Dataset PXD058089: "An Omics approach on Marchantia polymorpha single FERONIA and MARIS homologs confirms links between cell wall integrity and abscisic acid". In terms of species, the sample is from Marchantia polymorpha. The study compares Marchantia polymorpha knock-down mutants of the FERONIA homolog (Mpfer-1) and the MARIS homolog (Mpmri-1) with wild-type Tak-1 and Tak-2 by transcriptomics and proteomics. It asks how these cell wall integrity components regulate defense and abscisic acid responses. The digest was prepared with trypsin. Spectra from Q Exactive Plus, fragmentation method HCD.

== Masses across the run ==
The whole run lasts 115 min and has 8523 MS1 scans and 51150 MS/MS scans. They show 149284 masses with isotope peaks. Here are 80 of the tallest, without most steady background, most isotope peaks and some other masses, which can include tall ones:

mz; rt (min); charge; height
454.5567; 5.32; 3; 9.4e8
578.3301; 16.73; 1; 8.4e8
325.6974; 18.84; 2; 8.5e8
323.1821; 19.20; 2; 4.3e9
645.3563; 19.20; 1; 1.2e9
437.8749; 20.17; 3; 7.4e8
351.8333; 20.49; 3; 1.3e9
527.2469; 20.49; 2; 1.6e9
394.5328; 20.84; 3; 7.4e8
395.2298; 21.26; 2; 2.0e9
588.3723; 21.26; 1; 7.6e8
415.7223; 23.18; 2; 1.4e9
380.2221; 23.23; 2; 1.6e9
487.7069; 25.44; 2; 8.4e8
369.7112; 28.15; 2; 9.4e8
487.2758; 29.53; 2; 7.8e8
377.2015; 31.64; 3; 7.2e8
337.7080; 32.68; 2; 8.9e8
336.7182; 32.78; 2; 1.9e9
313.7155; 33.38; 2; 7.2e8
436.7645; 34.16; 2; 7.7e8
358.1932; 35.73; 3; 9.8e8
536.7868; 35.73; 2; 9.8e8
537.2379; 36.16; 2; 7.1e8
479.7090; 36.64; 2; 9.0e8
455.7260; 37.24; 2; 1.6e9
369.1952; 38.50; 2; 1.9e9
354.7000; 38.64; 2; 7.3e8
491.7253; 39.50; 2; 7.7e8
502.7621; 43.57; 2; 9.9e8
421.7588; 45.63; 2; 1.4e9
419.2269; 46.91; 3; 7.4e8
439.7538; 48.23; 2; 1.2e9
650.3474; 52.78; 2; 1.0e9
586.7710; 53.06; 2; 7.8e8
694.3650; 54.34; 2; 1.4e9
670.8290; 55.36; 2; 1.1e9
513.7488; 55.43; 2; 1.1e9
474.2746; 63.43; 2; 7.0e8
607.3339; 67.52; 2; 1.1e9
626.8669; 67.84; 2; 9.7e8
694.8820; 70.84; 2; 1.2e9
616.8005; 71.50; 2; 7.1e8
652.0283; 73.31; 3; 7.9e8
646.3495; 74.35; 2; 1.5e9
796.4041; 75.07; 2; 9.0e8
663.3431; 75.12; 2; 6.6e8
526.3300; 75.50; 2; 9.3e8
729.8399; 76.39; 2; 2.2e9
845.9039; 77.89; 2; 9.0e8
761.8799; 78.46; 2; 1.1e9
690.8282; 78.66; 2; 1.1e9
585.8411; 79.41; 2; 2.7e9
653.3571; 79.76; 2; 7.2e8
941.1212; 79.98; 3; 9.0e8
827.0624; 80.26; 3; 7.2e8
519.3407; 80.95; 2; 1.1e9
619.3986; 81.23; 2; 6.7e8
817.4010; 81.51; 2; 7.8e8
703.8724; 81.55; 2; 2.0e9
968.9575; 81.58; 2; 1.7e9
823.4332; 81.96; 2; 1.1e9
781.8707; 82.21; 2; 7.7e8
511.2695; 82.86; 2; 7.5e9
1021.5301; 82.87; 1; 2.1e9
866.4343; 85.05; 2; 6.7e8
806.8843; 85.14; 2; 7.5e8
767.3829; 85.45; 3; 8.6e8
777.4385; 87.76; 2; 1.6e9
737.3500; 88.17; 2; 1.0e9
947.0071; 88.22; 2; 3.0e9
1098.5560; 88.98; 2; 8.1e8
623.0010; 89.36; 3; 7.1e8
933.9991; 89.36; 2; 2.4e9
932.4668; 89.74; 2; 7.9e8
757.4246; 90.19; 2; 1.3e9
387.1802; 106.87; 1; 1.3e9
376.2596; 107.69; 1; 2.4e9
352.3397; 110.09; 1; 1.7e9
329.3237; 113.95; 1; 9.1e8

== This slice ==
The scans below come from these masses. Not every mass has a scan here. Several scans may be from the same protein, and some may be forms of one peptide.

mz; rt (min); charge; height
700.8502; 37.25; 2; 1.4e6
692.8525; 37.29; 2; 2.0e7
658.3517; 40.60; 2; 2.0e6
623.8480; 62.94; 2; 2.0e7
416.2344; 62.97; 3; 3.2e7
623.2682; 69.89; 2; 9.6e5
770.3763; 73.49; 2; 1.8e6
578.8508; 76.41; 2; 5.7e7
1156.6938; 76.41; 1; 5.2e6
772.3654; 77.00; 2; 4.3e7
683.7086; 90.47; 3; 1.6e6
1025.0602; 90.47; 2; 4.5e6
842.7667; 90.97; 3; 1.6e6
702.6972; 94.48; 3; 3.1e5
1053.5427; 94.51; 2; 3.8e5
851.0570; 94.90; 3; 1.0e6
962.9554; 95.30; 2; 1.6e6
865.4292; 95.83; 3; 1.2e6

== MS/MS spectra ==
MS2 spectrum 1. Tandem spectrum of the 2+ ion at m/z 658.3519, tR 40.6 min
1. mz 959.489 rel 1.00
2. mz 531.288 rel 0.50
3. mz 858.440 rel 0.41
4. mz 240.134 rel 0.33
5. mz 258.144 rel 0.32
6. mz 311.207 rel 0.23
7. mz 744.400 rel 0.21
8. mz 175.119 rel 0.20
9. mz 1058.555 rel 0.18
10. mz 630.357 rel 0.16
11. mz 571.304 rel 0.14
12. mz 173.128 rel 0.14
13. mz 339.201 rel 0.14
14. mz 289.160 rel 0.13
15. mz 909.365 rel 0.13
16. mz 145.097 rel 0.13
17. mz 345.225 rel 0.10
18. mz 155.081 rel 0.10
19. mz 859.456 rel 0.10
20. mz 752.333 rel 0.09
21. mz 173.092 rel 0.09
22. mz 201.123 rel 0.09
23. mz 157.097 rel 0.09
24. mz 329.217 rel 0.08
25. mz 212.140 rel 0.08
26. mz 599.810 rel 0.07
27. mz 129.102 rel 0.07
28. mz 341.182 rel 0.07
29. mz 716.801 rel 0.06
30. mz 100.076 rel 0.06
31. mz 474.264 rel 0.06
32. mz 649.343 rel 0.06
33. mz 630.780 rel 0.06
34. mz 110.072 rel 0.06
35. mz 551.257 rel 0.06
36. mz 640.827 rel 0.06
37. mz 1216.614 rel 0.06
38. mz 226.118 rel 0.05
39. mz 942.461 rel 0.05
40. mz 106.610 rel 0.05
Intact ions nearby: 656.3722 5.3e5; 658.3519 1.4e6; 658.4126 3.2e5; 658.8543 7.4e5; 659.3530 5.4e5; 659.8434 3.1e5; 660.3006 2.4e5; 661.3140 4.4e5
Possible sequences: {"VGTVTNNVGEAVR": "very strong"}
From: Large ribosomal subunit protein uL1c (AXG93_3569s1030, A0A176WHA1)
Annotated peaks:
a2	129.102
b2	157.097
internal TV-28	173.128
y1	175.119
internal TV	201.123
b3-18	240.134
b3	258.144
b4-18	339.201
y3	345.225
y4	474.264
y5	531.288
y11-18^2+	571.304
y12-18^2+	599.810
y6	630.357
precursor-18^2+	649.343
y7	744.400
y8	858.440
y9-17	942.461
y9	959.489
y10	1058.555

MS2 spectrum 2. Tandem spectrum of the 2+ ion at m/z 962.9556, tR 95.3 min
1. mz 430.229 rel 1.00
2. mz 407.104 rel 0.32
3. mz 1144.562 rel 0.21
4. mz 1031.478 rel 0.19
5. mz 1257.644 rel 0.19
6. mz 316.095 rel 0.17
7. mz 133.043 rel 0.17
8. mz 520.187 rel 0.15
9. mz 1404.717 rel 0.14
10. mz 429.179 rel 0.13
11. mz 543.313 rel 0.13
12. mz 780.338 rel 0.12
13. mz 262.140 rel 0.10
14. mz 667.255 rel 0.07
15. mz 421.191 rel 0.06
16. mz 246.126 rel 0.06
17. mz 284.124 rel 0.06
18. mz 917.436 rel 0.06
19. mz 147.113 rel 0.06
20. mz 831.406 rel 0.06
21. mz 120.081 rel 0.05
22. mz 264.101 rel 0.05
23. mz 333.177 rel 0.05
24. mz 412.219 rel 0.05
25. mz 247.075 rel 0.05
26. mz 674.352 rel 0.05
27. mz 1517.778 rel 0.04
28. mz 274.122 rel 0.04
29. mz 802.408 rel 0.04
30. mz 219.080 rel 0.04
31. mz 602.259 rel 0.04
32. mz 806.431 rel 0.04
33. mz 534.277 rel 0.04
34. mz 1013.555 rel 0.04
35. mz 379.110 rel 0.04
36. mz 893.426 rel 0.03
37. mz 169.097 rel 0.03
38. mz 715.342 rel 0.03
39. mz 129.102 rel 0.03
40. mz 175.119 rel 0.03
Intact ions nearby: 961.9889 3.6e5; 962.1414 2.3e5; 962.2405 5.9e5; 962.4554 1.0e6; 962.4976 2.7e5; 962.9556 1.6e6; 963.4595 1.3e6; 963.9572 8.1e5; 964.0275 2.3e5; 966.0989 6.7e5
Possible sequences: {"DMC[+57.0215]LFLLNDQMLPADK with an M+1 precursor": "very strong"}
From: Uncharacterized protein (AXG93_2834s1230, A0A176WH27)
Annotated peaks:
imm. F	120.081
y1-18	129.102
imm. C(cam)	133.043
y1	147.113
internal PA	169.097
a2	219.080
internal C[+57.0215]L-28	246.126
b2	247.075
y2	262.140
internal C[+57.0215]L	274.122
internal PAD	284.124
y3	333.177
a3	379.110
b3	407.104
y4-18	412.219
internal C[+57.0215]LF	421.191
y4	430.229
b4	520.187
internal C[+57.0215]LFL	534.277
y5	543.313
b5	667.255
y6	674.352
b6	780.338
y7	802.408
b7	893.426
y8	917.436
y9	1031.478
y10	1144.562
y11	1257.644
y12	1404.717

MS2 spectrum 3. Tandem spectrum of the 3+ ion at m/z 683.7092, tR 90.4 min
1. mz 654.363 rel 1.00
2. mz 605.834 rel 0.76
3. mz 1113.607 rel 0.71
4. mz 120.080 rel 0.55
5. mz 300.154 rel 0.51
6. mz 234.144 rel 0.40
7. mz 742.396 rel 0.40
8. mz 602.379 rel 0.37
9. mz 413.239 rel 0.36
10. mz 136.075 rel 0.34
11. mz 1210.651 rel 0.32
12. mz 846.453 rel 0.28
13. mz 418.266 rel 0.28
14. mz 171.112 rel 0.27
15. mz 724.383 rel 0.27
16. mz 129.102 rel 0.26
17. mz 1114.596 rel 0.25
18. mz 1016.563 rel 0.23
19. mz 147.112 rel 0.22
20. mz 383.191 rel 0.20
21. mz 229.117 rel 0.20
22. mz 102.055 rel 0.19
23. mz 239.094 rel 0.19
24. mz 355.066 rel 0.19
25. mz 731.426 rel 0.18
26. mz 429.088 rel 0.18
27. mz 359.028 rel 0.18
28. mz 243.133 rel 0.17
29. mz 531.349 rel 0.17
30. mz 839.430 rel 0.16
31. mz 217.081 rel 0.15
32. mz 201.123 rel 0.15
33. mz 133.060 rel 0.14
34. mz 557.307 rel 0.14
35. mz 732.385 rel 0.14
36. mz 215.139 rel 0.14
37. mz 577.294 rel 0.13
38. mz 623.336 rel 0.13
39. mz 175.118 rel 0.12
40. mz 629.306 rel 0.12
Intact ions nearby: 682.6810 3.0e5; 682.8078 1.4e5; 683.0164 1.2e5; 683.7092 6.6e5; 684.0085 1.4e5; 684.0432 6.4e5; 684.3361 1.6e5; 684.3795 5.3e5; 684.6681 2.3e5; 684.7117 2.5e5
Possible sequences: {"LGELLDTPPPGLDEAIAISK": "very strong"}
From: ArsA/GET3 Anion-transporting ATPase-like domain-containing protein (Mp_3g10760, A0AAF6AZG9)
Annotated peaks:
imm. E	102.055
y1-18	129.102
y1	147.112
b2	171.112
y4-17^2+	201.123
internal EL-28	215.139
internal DT	217.081
internal LD	229.117
y2	234.144
internal EL	243.133
b3	300.154
internal PGLD	383.191
b4	413.239
y4	418.266
y5	531.349
y11^2+	557.307
internal PPPGLD	577.294
y6	602.379
y12^2+	605.834
b6-18	623.336
y13^2+	654.363
b7-18	724.383
y7	731.426
b7	742.396
y8	846.453
y10	1016.563
y11	1113.607
y12	1210.651

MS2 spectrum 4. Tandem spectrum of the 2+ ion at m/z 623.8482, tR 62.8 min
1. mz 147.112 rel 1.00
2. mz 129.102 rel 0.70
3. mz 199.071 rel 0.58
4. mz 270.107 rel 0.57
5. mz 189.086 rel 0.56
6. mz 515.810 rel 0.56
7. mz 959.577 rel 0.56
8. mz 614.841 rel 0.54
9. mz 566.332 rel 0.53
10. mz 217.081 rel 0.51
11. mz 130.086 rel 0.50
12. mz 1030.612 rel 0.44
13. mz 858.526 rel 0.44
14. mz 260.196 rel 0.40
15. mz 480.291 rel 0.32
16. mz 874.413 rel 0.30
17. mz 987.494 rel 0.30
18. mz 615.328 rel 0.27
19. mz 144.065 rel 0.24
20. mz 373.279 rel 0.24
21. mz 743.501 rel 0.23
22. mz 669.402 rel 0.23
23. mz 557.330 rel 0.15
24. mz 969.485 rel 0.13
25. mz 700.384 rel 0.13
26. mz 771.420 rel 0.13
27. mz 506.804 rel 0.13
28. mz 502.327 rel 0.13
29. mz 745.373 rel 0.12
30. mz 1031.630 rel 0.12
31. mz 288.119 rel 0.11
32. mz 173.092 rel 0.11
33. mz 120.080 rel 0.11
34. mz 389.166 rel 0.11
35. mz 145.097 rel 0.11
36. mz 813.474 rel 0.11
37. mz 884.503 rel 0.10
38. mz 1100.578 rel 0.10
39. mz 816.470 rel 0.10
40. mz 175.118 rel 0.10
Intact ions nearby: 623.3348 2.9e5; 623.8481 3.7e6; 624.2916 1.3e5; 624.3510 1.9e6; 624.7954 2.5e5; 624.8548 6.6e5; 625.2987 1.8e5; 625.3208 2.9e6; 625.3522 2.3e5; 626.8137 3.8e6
Possible sequences: {"DTATDKLELLK": "very strong"}
From: ArsA/GET3 Anion-transporting ATPase-like domain-containing protein (Mp_3g10760, A0AAF6AZG9)
Annotated peaks:
y1-18	129.102
y1-17	130.086
internal TA-28	145.097
y1	147.112
internal TA	173.092
a2	189.086
b2-18	199.071
b2	217.081
y2	260.196
b3-18	270.107
b3	288.119
y3	373.279
b4	389.166
y8^2+	480.291
y4	502.327
y9-18^2+	506.804
y9^2+	515.810
y10-18^2+	557.330
y10^2+	566.332
precursor-18^2+	614.841
precursor-17^2+	615.328
y6	743.501
b7	745.373
y7	858.526
b8	874.413
y8	959.577
b9-18	969.485
b9	987.494
y9	1030.612
b10	1100.578

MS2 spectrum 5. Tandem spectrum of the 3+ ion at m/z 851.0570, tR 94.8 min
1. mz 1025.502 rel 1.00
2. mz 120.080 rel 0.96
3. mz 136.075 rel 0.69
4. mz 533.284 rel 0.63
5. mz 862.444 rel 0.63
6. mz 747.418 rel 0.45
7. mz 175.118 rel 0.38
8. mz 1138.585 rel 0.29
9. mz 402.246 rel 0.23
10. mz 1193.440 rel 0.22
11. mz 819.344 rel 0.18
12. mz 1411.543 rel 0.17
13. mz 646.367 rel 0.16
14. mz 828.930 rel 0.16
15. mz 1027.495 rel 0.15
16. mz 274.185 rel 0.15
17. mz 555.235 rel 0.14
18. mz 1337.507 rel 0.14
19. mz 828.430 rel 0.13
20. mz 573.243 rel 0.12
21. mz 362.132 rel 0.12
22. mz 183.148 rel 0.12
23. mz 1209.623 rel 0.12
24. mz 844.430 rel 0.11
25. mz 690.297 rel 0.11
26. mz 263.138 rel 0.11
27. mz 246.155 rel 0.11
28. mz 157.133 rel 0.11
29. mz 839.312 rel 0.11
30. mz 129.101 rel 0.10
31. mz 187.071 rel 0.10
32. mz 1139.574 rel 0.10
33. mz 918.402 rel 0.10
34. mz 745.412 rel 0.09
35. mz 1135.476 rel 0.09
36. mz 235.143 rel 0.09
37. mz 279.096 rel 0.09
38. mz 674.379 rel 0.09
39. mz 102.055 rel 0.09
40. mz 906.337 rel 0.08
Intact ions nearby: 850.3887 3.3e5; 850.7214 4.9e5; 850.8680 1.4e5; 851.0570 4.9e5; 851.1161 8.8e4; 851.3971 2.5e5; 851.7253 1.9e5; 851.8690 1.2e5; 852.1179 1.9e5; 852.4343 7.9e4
Possible sequences: {"ADGETVGM[+15.9949]ETEGFAIYDTLMQVR with an M+2 precursor": "very strong"}
From: ATP-dependent Clp protease proteolytic subunit (AXG93_1433s1320, A0A176WA01)
Annotated peaks:
imm. E	102.055
imm. F	120.080
imm. Y	136.075
y1	175.118
b2	187.071
y2	274.185
internal YD	279.096
y3	402.246
y4	533.284
b6-18	555.235
b6	573.243
y5	646.367
y6	747.418
y7-18	844.430
y7	862.444
b9	906.337
y8	1025.502
y9	1138.585
b12	1193.440
y10	1209.623
b14	1411.543

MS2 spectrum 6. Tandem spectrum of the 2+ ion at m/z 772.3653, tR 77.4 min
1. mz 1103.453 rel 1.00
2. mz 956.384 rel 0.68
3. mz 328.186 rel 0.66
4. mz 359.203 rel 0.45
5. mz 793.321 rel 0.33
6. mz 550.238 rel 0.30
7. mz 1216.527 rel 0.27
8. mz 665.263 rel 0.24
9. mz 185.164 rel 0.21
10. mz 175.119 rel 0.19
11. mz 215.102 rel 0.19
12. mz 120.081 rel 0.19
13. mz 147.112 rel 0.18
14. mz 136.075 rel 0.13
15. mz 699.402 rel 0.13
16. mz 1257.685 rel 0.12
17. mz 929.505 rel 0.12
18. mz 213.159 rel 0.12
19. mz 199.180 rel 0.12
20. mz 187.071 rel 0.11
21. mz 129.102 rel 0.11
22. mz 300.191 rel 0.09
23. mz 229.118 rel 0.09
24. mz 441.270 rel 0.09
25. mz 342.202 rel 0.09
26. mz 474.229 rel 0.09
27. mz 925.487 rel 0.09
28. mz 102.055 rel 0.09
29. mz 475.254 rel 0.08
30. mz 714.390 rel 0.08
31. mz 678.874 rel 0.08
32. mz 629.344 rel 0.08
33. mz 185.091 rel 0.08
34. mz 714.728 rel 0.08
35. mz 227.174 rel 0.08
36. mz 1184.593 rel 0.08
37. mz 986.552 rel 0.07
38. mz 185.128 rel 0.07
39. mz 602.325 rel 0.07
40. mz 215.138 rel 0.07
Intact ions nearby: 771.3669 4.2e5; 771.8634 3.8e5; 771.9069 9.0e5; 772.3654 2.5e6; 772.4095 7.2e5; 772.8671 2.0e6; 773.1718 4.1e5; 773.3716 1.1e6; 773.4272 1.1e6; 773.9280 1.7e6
Possible sequences: {"VDIIFYQDSGAC[+57.0215]R": "very strong"}
From: Uncharacterized protein (AXG93_2193s1000, A0A176VS71)
Annotated peaks:
imm. F	120.081
imm. Y	136.075
y1	175.119
internal II-28	199.180
b2	215.102
internal II	227.174
internal DI	229.118
a3	300.191
b3	328.186
internal DII	342.202
b4	441.270
y5	550.238
y6	665.263
y7	793.321
y8	956.384
y9	1103.453
y10	1216.527

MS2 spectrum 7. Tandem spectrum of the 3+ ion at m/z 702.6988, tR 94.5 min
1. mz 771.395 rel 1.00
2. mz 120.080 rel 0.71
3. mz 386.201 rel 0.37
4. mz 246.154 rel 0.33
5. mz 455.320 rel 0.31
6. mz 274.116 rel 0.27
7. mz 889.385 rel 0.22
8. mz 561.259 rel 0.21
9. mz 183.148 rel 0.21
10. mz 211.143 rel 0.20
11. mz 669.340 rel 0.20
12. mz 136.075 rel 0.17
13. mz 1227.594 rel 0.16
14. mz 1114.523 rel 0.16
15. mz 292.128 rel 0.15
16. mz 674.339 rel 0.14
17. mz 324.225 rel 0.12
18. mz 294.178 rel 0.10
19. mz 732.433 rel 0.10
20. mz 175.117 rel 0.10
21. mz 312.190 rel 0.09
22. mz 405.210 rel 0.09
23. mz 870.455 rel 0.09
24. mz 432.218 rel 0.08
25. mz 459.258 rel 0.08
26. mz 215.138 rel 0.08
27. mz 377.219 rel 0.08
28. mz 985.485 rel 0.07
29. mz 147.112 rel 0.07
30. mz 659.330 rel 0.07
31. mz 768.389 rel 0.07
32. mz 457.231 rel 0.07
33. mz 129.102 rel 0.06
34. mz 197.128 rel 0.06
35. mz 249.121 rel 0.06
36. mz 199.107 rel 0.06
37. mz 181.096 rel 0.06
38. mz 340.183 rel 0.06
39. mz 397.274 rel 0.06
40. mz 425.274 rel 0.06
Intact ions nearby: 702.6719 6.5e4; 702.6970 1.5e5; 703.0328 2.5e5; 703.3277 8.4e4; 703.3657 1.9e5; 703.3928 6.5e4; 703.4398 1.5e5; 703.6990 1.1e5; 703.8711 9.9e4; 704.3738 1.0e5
Possible sequences: {"GSFLYPTIIEDVPLEADAR": "very strong"}
From: Large ribosomal subunit protein uL1c (AXG93_3569s1030, A0A176WHA1)
Annotated peaks:
imm. F	120.080
imm. Y	136.075
y1	175.117
y3^2+	181.096
internal PL-28	183.148
internal VP	197.128
internal PT	199.107
internal PL	211.143
internal TI	215.138
y2	246.154
b3-18	274.116
b3	292.128
internal PTI-18	294.178
internal PTI	312.190
internal PLE	340.183
y7^2+	386.201
b4	405.210
internal PTII	425.274
y4	432.218
y5	561.259
internal PTIIED	669.340
y6	674.339
y7	771.395
y8	870.455
y9	985.485
y10	1114.523

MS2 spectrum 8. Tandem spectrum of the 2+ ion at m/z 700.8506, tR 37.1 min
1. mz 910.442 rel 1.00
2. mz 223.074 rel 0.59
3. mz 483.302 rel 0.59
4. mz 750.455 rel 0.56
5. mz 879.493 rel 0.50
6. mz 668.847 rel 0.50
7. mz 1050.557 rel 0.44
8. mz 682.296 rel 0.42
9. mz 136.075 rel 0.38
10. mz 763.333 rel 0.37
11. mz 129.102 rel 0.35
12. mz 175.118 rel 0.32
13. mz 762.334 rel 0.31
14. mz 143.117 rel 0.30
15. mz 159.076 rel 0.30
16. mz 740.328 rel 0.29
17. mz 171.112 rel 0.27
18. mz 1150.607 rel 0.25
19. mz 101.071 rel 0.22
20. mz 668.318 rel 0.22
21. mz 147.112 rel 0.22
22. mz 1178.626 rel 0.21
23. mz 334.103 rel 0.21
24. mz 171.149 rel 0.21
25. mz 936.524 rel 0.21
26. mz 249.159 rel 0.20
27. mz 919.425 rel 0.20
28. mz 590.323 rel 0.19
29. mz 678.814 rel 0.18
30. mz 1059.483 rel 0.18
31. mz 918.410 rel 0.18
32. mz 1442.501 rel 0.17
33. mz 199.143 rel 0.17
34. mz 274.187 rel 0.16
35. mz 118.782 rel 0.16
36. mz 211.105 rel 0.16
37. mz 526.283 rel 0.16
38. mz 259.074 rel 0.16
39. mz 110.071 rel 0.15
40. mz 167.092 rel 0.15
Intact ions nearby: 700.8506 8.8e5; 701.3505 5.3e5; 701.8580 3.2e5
Possible sequences: {"VVQRPAVEGNQM[+15.9949]G": "very strong"}
From: ATP-dependent Clp protease proteolytic subunit (AXG93_1433s1320, A0A176WA01)
Annotated peaks:
imm. Q	101.071
y2-64	159.076
a2	171.149
b2	199.143
y2	223.074
y3-17	334.103
b4	483.302
precursor-64^2+	668.847
b7	750.455
b8	879.493
b9	936.524
b10	1050.557
b11	1178.626

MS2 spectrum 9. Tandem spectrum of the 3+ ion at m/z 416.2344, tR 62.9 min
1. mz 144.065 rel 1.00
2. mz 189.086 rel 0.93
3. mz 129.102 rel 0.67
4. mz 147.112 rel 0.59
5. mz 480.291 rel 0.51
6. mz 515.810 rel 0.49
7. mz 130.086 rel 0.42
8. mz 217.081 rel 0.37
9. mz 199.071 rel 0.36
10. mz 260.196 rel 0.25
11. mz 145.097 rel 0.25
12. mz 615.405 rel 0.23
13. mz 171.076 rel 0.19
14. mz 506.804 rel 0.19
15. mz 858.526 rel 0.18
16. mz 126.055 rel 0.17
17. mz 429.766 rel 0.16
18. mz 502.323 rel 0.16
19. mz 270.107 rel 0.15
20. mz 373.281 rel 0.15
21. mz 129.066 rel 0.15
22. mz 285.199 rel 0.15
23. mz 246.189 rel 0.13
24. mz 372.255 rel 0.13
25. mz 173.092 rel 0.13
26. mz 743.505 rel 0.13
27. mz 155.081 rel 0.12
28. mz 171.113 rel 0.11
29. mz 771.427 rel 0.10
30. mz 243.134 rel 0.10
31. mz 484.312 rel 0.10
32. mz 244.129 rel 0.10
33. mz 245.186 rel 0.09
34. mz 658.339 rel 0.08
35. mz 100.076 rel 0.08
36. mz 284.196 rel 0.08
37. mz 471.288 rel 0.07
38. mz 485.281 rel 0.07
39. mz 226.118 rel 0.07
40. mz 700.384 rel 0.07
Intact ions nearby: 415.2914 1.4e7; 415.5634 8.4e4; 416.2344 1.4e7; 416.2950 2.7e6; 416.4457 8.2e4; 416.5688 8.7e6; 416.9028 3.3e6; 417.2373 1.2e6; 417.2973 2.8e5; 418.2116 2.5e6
Same neutral mass as scan 4, in a different charge state and at about the same time. The peaks in common include scan 4's y1, y2, y3, y4, y6, y7, y8^2+ and y9^2+.
Possible sequences: {"DTATDKLELLK": "very strong"}
From: ArsA/GET3 Anion-transporting ATPase-like domain-containing protein (Mp_3g10760, A0AAF6AZG9)
Annotated peaks:
y1-18	129.102
y1-17	130.086
internal TA-28	145.097
y1	147.112
internal TA-18	155.081
internal TA	173.092
a2	189.086
b2-18	199.071
b2	217.081
internal LE	243.134
internal DK	244.129
y2	260.196
b3-18	270.107
y6^2+	372.255
y3	373.281
y7^2+	429.766
y8-18^2+	471.288
y8^2+	480.291
y4-18	484.312
y4	502.323
y9-18^2+	506.804
y9^2+	515.810
y5	615.405
y6	743.505
y7	858.526

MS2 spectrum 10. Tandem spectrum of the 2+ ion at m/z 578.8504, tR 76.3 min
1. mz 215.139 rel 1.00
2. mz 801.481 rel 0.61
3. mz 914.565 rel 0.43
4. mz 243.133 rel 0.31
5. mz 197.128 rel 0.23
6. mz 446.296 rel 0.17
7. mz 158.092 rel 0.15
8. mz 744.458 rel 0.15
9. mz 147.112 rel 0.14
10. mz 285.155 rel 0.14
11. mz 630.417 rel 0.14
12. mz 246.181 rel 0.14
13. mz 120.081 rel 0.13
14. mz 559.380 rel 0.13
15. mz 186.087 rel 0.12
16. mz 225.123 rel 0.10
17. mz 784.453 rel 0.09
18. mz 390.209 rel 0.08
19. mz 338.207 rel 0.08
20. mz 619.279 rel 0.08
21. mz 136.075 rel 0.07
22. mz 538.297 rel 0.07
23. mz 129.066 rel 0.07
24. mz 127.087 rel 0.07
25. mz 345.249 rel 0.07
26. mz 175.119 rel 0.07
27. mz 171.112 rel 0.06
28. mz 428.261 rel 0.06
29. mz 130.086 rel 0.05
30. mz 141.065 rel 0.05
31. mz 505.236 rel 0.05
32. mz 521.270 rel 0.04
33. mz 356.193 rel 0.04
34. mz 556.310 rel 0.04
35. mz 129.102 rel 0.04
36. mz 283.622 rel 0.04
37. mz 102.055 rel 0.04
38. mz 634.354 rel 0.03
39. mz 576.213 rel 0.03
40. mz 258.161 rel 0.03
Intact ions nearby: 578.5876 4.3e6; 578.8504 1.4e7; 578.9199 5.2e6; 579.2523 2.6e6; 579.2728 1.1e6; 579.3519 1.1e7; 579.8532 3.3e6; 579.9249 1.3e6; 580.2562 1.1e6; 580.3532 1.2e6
Possible sequences: {"EILGNALTVVK": "very strong"}
From: Rubisco LSMT substrate-binding domain-containing protein (AXG93_4876s1110, A0A176WC59)
Annotated peaks:
a1	102.055
y1-18	129.102
y1-17	130.086
y1	147.112
internal NA-28	158.092
internal LG	171.112
internal NA	186.087
a2	215.139
b2-18	225.123
b2	243.133
y2	246.181
internal LGN	285.155
b3-18	338.207
y3	345.249
internal LGNA	356.193
y4	446.296
y5	559.380
y6	630.417
y7	744.458
y8-17	784.453
y8	801.481
y9	914.565

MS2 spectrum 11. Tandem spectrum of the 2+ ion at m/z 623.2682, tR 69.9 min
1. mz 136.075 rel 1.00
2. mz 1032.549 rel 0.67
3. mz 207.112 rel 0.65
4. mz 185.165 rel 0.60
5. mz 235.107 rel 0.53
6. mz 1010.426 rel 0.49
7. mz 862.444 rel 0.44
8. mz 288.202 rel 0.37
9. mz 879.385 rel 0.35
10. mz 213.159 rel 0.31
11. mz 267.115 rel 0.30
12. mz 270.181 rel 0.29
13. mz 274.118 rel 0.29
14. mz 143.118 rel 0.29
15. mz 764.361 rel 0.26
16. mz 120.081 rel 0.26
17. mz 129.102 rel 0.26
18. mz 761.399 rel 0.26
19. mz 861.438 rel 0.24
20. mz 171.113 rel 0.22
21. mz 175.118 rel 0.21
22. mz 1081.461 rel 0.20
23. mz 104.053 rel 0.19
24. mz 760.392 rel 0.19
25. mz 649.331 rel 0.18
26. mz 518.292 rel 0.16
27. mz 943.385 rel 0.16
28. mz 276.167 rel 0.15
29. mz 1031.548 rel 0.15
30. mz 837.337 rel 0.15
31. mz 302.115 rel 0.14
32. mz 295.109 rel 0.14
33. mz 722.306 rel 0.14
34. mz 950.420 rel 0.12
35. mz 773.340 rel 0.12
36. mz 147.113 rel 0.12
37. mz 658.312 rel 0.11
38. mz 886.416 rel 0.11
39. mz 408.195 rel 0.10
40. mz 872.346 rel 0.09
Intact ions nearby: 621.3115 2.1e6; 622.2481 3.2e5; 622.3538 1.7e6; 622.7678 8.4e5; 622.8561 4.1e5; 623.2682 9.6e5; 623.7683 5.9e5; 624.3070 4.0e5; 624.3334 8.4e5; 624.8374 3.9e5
Possible sequences: {"YAMDDMLETR with an M+1 precursor": "very strong"}
From: Large ribosomal subunit protein uL1c (AXG93_3569s1030, A0A176WHA1)
Annotated peaks:
imm. M	104.053
imm. Y	136.075
y1	175.118
a2	207.112
b2	235.107
y2	276.167
y4	518.292
y5	649.331
y6	764.361
y7	879.385
y8	1010.426
y9	1081.461

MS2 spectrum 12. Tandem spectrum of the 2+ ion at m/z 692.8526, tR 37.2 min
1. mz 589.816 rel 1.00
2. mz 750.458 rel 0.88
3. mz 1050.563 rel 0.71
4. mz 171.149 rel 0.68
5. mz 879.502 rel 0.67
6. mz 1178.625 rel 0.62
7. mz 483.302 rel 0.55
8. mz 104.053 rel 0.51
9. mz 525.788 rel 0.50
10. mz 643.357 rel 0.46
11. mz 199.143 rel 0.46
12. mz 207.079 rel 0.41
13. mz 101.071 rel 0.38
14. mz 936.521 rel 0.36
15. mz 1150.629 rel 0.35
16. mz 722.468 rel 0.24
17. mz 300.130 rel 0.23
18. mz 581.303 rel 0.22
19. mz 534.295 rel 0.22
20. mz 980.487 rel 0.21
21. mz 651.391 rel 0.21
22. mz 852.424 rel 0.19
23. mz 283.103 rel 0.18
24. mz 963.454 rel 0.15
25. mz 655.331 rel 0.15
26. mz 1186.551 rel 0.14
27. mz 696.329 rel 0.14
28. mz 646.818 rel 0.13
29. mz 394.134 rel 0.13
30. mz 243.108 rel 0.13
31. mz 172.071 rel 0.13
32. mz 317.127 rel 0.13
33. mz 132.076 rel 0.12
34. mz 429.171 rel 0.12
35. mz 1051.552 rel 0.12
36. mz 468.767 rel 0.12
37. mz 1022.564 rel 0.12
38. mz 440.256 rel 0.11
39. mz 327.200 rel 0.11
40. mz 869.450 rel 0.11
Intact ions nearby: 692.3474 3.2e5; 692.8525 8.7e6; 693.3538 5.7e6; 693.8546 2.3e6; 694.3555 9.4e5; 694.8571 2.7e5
Compared with scan 8, the neutral mass is about 16.00 Da lighter. Recurring here: scan 8's b2, b4, b7, b8, b9, b10 and b11. Shifted by that mass: scan 8's y2 to 207.079.
Possible sequences: {"VVQRPAVEGNQMG": "very strong"}
From: ATP-dependent Clp protease proteolytic subunit (AXG93_1433s1320, A0A176WA01)
Annotated peaks:
imm. Q	101.071
imm. M	104.053
a2	171.149
internal GN	172.071
b2	199.143
y2	207.079
internal NQ	243.108
internal GNQ	300.130
y3-18	317.127
b3	327.200
internal EGNQ	429.171
b8^2+	440.256
b9^2+	468.767
b4	483.302
b10^2+	525.788
b11-17^2+	581.303
b11^2+	589.816
b12-17^2+	646.818
b6	651.391
b12^2+	655.331
a7	722.468
b7	750.458
b8	879.502
b9	936.521
a10	1022.564
b10	1050.563
a11	1150.629
b11	1178.625
y11	1186.551

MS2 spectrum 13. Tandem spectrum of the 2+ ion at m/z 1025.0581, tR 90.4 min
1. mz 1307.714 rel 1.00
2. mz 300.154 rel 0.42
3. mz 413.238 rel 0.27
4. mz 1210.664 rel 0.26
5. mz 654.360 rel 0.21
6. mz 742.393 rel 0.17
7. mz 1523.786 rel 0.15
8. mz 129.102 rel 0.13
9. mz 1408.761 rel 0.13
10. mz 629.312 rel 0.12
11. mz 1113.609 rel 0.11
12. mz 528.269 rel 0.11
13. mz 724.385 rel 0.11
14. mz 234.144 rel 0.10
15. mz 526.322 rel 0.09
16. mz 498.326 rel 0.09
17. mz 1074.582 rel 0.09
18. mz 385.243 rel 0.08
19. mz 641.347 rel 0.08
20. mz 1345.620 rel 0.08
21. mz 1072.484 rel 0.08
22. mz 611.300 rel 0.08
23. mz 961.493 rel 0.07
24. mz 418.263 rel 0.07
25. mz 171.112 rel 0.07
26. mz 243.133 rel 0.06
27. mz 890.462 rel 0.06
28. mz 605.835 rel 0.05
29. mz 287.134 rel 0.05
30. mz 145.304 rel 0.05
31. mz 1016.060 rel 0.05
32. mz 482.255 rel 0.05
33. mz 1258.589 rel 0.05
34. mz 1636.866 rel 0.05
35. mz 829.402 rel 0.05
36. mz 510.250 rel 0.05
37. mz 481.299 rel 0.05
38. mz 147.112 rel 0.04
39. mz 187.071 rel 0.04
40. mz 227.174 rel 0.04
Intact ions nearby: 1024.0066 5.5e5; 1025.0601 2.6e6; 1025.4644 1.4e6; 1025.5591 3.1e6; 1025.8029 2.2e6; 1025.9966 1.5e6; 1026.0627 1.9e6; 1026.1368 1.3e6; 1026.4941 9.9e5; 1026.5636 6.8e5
The same neutral mass as scan 3, at another charge and at about the same time. The peaks in common include that scan's b7, y1, y2, y4, y11, y12, y12^2+ and y13^2+.
Possible sequences: {"LGELLDTPPPGLDEAIAISK": "very strong"}
From: ArsA/GET3 Anion-transporting ATPase-like domain-containing protein (Mp_3g10760, A0AAF6AZG9)
Annotated peaks:
y1-18	129.102
y1	147.112
b2	171.112
internal GE	187.071
internal LL	227.174
y2	234.144
internal EL	243.133
b3	300.154
a4	385.243
b4	413.238
y4	418.263
a5	498.326
b5	526.322
y12^2+	605.835
b6	641.347
y13^2+	654.360
b7-18	724.385
b7	742.393
y11	1113.609
y12	1210.664
y13	1307.714
y14	1408.761
y15	1523.786
y16	1636.866

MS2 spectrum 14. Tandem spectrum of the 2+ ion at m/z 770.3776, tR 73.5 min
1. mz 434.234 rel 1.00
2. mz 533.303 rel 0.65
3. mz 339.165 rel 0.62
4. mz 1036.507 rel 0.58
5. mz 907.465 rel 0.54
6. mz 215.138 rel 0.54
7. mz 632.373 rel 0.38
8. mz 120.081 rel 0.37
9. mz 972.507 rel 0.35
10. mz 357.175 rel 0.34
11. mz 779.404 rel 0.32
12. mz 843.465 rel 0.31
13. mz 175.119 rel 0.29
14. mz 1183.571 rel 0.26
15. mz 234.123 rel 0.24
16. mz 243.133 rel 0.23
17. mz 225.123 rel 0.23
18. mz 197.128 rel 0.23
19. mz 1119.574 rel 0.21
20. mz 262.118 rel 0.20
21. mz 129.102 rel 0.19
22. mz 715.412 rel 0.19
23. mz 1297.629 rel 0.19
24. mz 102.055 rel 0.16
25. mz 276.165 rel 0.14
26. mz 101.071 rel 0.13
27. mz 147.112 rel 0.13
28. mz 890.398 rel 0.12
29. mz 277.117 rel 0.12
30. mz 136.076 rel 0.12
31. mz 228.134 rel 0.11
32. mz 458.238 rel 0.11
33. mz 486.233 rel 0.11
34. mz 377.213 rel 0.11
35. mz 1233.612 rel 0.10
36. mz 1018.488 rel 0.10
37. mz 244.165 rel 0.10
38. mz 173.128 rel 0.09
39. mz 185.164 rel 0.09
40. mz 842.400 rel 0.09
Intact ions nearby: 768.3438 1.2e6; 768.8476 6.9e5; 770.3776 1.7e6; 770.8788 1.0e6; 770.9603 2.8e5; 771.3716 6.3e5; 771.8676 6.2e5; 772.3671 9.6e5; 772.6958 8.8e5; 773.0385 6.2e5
Possible sequences: {"ELNFEQM[+15.9949]VVGTTR": "very strong"}
From: ArsA/GET3 Anion-transporting ATPase-like domain-containing protein (Mp_3g10760, A0AAF6AZG9)
Annotated peaks:
imm. Q	101.071
a1	102.055
imm. F	120.081
y1	175.119
a2	215.138
b2-18	225.123
internal LN	228.134
internal NF-28	234.123
b2	243.133
internal NF	262.118
y2	276.165
internal FE	277.117
b3-18	339.165
b3	357.175
y3	377.213
y4	434.234
b4-18	486.233
y5	533.303
y6	632.373
y7-64	715.412
y7	779.404
y8-64	843.465
y8	907.465
y9-64	972.507
y9-18	1018.488
y9	1036.507
y10-64	1119.574
y10	1183.571
y11-64	1233.612
y11	1297.629

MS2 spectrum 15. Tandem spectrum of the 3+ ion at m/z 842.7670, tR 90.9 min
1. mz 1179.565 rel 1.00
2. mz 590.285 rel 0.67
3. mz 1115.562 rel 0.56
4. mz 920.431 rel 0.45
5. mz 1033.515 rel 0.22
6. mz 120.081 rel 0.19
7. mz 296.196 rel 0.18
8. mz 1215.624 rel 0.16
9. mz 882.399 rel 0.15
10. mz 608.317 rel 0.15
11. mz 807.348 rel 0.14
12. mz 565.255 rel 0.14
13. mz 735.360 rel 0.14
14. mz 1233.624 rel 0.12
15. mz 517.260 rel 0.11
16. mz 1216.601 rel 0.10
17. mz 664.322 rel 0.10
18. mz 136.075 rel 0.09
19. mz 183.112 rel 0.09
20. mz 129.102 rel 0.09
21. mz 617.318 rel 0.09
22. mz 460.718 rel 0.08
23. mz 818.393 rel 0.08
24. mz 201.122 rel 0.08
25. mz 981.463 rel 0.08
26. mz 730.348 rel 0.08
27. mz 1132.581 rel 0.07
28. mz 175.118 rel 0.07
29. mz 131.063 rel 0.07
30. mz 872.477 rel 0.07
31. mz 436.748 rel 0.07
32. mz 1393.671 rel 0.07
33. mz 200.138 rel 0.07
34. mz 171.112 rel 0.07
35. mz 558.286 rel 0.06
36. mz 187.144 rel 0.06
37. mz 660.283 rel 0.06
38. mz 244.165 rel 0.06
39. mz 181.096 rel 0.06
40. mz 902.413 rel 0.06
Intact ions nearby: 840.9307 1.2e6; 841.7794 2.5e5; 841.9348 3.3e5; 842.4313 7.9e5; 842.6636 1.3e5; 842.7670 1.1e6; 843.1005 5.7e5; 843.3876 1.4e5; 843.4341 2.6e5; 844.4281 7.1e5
Possible sequences: {"DKDATEFIIVTIPTVM[+15.9949]AVSESSR with an M+1 precursor": "very strong"}
From: ArsA/GET3 Anion-transporting ATPase-like domain-containing protein (Mp_3g10760, A0AAF6AZG9)
Annotated peaks:
imm. F	120.081
internal AV	171.112
y1	175.118
internal VT-18	183.112
internal VT	201.122
b8^2+	460.718
b9^2+	517.260
b10-17^2+	558.286
y5	565.255
y11^2+	590.285
b11-18^2+	608.317
b11^2+	617.318
b6	660.283
y6	664.322
y7	735.360
b7	807.348
y8-64	818.393
y8	882.399
b8-18	902.413
b8	920.431
y9	981.463
b9	1033.515
b10-17	1115.562
b10	1132.581
y11	1179.565
b11-18	1215.624
b11-17	1216.601
b11	1233.624

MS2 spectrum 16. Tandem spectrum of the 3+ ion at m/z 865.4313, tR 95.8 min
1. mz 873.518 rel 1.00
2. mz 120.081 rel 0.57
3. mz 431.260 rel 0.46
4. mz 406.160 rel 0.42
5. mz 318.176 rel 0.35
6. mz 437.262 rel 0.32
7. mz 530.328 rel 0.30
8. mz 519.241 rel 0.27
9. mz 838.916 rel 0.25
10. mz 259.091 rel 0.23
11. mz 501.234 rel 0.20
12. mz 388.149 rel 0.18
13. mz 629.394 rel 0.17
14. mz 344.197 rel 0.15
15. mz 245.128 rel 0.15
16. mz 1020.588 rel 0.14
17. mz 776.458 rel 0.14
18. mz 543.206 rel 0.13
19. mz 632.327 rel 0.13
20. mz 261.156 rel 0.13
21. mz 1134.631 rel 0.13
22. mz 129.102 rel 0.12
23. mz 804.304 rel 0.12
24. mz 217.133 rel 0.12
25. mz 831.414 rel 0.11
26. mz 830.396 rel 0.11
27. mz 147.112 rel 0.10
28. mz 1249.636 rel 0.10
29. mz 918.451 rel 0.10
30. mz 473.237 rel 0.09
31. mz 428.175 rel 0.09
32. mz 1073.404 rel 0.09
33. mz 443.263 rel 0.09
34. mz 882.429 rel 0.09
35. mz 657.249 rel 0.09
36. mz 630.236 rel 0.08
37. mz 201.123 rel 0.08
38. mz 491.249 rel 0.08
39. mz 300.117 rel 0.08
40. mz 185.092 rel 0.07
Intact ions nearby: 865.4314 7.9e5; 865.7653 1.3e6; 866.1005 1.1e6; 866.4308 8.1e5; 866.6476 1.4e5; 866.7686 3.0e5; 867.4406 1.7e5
Possible sequences: {"EEFLIQASPSDQDNFPFVVLGNK": "very strong"}
From: Uncharacterized protein (MARPO_0946s0001, A0A2R6VYA7)
Annotated peaks:
imm. F	120.081
y1-18	129.102
y1	147.112
internal SP	185.092
internal FP-28	217.133
internal FP	245.128
b2	259.091
y2	261.156
internal PSD	300.117
y3	318.176
internal PFV	344.197
b3-18	388.149
b3	406.160
internal PSDQ	428.175
y4	431.260
y8^2+	437.262
internal PFVV	443.263
a4	491.249
b4-18	501.234
b4	519.241
y5	530.328
internal PSDQD	543.206
y6	629.394
b5	632.327
internal PSDQDN	657.249
y7	776.458
y15-17^2+	830.396
b7	831.414
y15^2+	838.916
y8	873.518
y16^2+	882.429
b8	918.451
y9	1020.588
y10	1134.631
y11	1249.636

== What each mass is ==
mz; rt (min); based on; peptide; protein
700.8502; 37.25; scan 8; VVQRPAVEGNQM[+15.9949]G; ATP-dependent Clp protease proteolytic subunit (A0A176WA01)
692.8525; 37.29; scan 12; VVQRPAVEGNQMG; ATP-dependent Clp protease proteolytic subunit (A0A176WA01)
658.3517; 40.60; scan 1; VGTVTNNVGEAVR; Large ribosomal subunit protein uL1c (A0A176WHA1)
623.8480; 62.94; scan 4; DTATDKLELLK; ArsA/GET3 Anion-transporting ATPase-like domain-containing protein (A0AAF6AZG9)
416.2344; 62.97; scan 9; DTATDKLELLK; ArsA/GET3 Anion-transporting ATPase-like domain-containing protein (A0AAF6AZG9)
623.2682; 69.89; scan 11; YAMDDMLETR with an M+1 precursor; Large ribosomal subunit protein uL1c (A0A176WHA1)
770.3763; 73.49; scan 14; ELNFEQM[+15.9949]VVGTTR; ArsA/GET3 Anion-transporting ATPase-like domain-containing protein (A0AAF6AZG9)
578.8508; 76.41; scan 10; EILGNALTVVK; Rubisco LSMT substrate-binding domain-containing protein (A0A176WC59)
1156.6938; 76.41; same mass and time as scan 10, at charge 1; EILGNALTVVK; Rubisco LSMT substrate-binding domain-containing protein (A0A176WC59)
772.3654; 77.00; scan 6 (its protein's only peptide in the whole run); VDIIFYQDSGAC[+57.0215]R; Uncharacterized protein (A0A176VS71) (rests on one peptide)
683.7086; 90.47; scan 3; LGELLDTPPPGLDEAIAISK; ArsA/GET3 Anion-transporting ATPase-like domain-containing protein (A0AAF6AZG9)
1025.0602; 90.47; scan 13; LGELLDTPPPGLDEAIAISK; ArsA/GET3 Anion-transporting ATPase-like domain-containing protein (A0AAF6AZG9)
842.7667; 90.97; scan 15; DKDATEFIIVTIPTVM[+15.9949]AVSESSR with an M+1 precursor; ArsA/GET3 Anion-transporting ATPase-like domain-containing protein (A0AAF6AZG9)
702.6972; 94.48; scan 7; GSFLYPTIIEDVPLEADAR; Large ribosomal subunit protein uL1c (A0A176WHA1)
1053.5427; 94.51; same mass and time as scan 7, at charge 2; GSFLYPTIIEDVPLEADAR; Large ribosomal subunit protein uL1c (A0A176WHA1)
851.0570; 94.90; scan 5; ADGETVGM[+15.9949]ETEGFAIYDTLMQVR with an M+2 precursor; ATP-dependent Clp protease proteolytic subunit (A0A176WA01)
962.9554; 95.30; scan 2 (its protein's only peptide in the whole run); DMC[+57.0215]LFLLNDQMLPADK with an M+1 precursor; Uncharacterized protein (A0A176WH27) (rests on one peptide)
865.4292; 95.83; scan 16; EEFLIQASPSDQDNFPFVVLGNK; Uncharacterized protein (A0A2R6VYA7)

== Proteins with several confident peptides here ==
- Scans 1, 7 and 11: 3 peptides of Large ribosomal subunit protein uL1c (AXG93_3569s1030, A0A176WHA1). These scans cover residues 465-483, 568-577 and 905-917 of its 1201 residues.
- Scans 3, 4, 9, 13, 14 and 15: 4 peptides of ArsA/GET3 Anion-transporting ATPase-like domain-containing protein (Mp_3g10760, A0AAF6AZG9). These scans cover residues 118-130, 242-261, 329-339 and 351-373 of its 454 residues.
- Scans 5, 8 and 12: 2 peptides of ATP-dependent Clp protease proteolytic subunit (AXG93_1433s1320, A0A176WA01). These scans cover residues 170-192 and 323-335 of its 335 residues.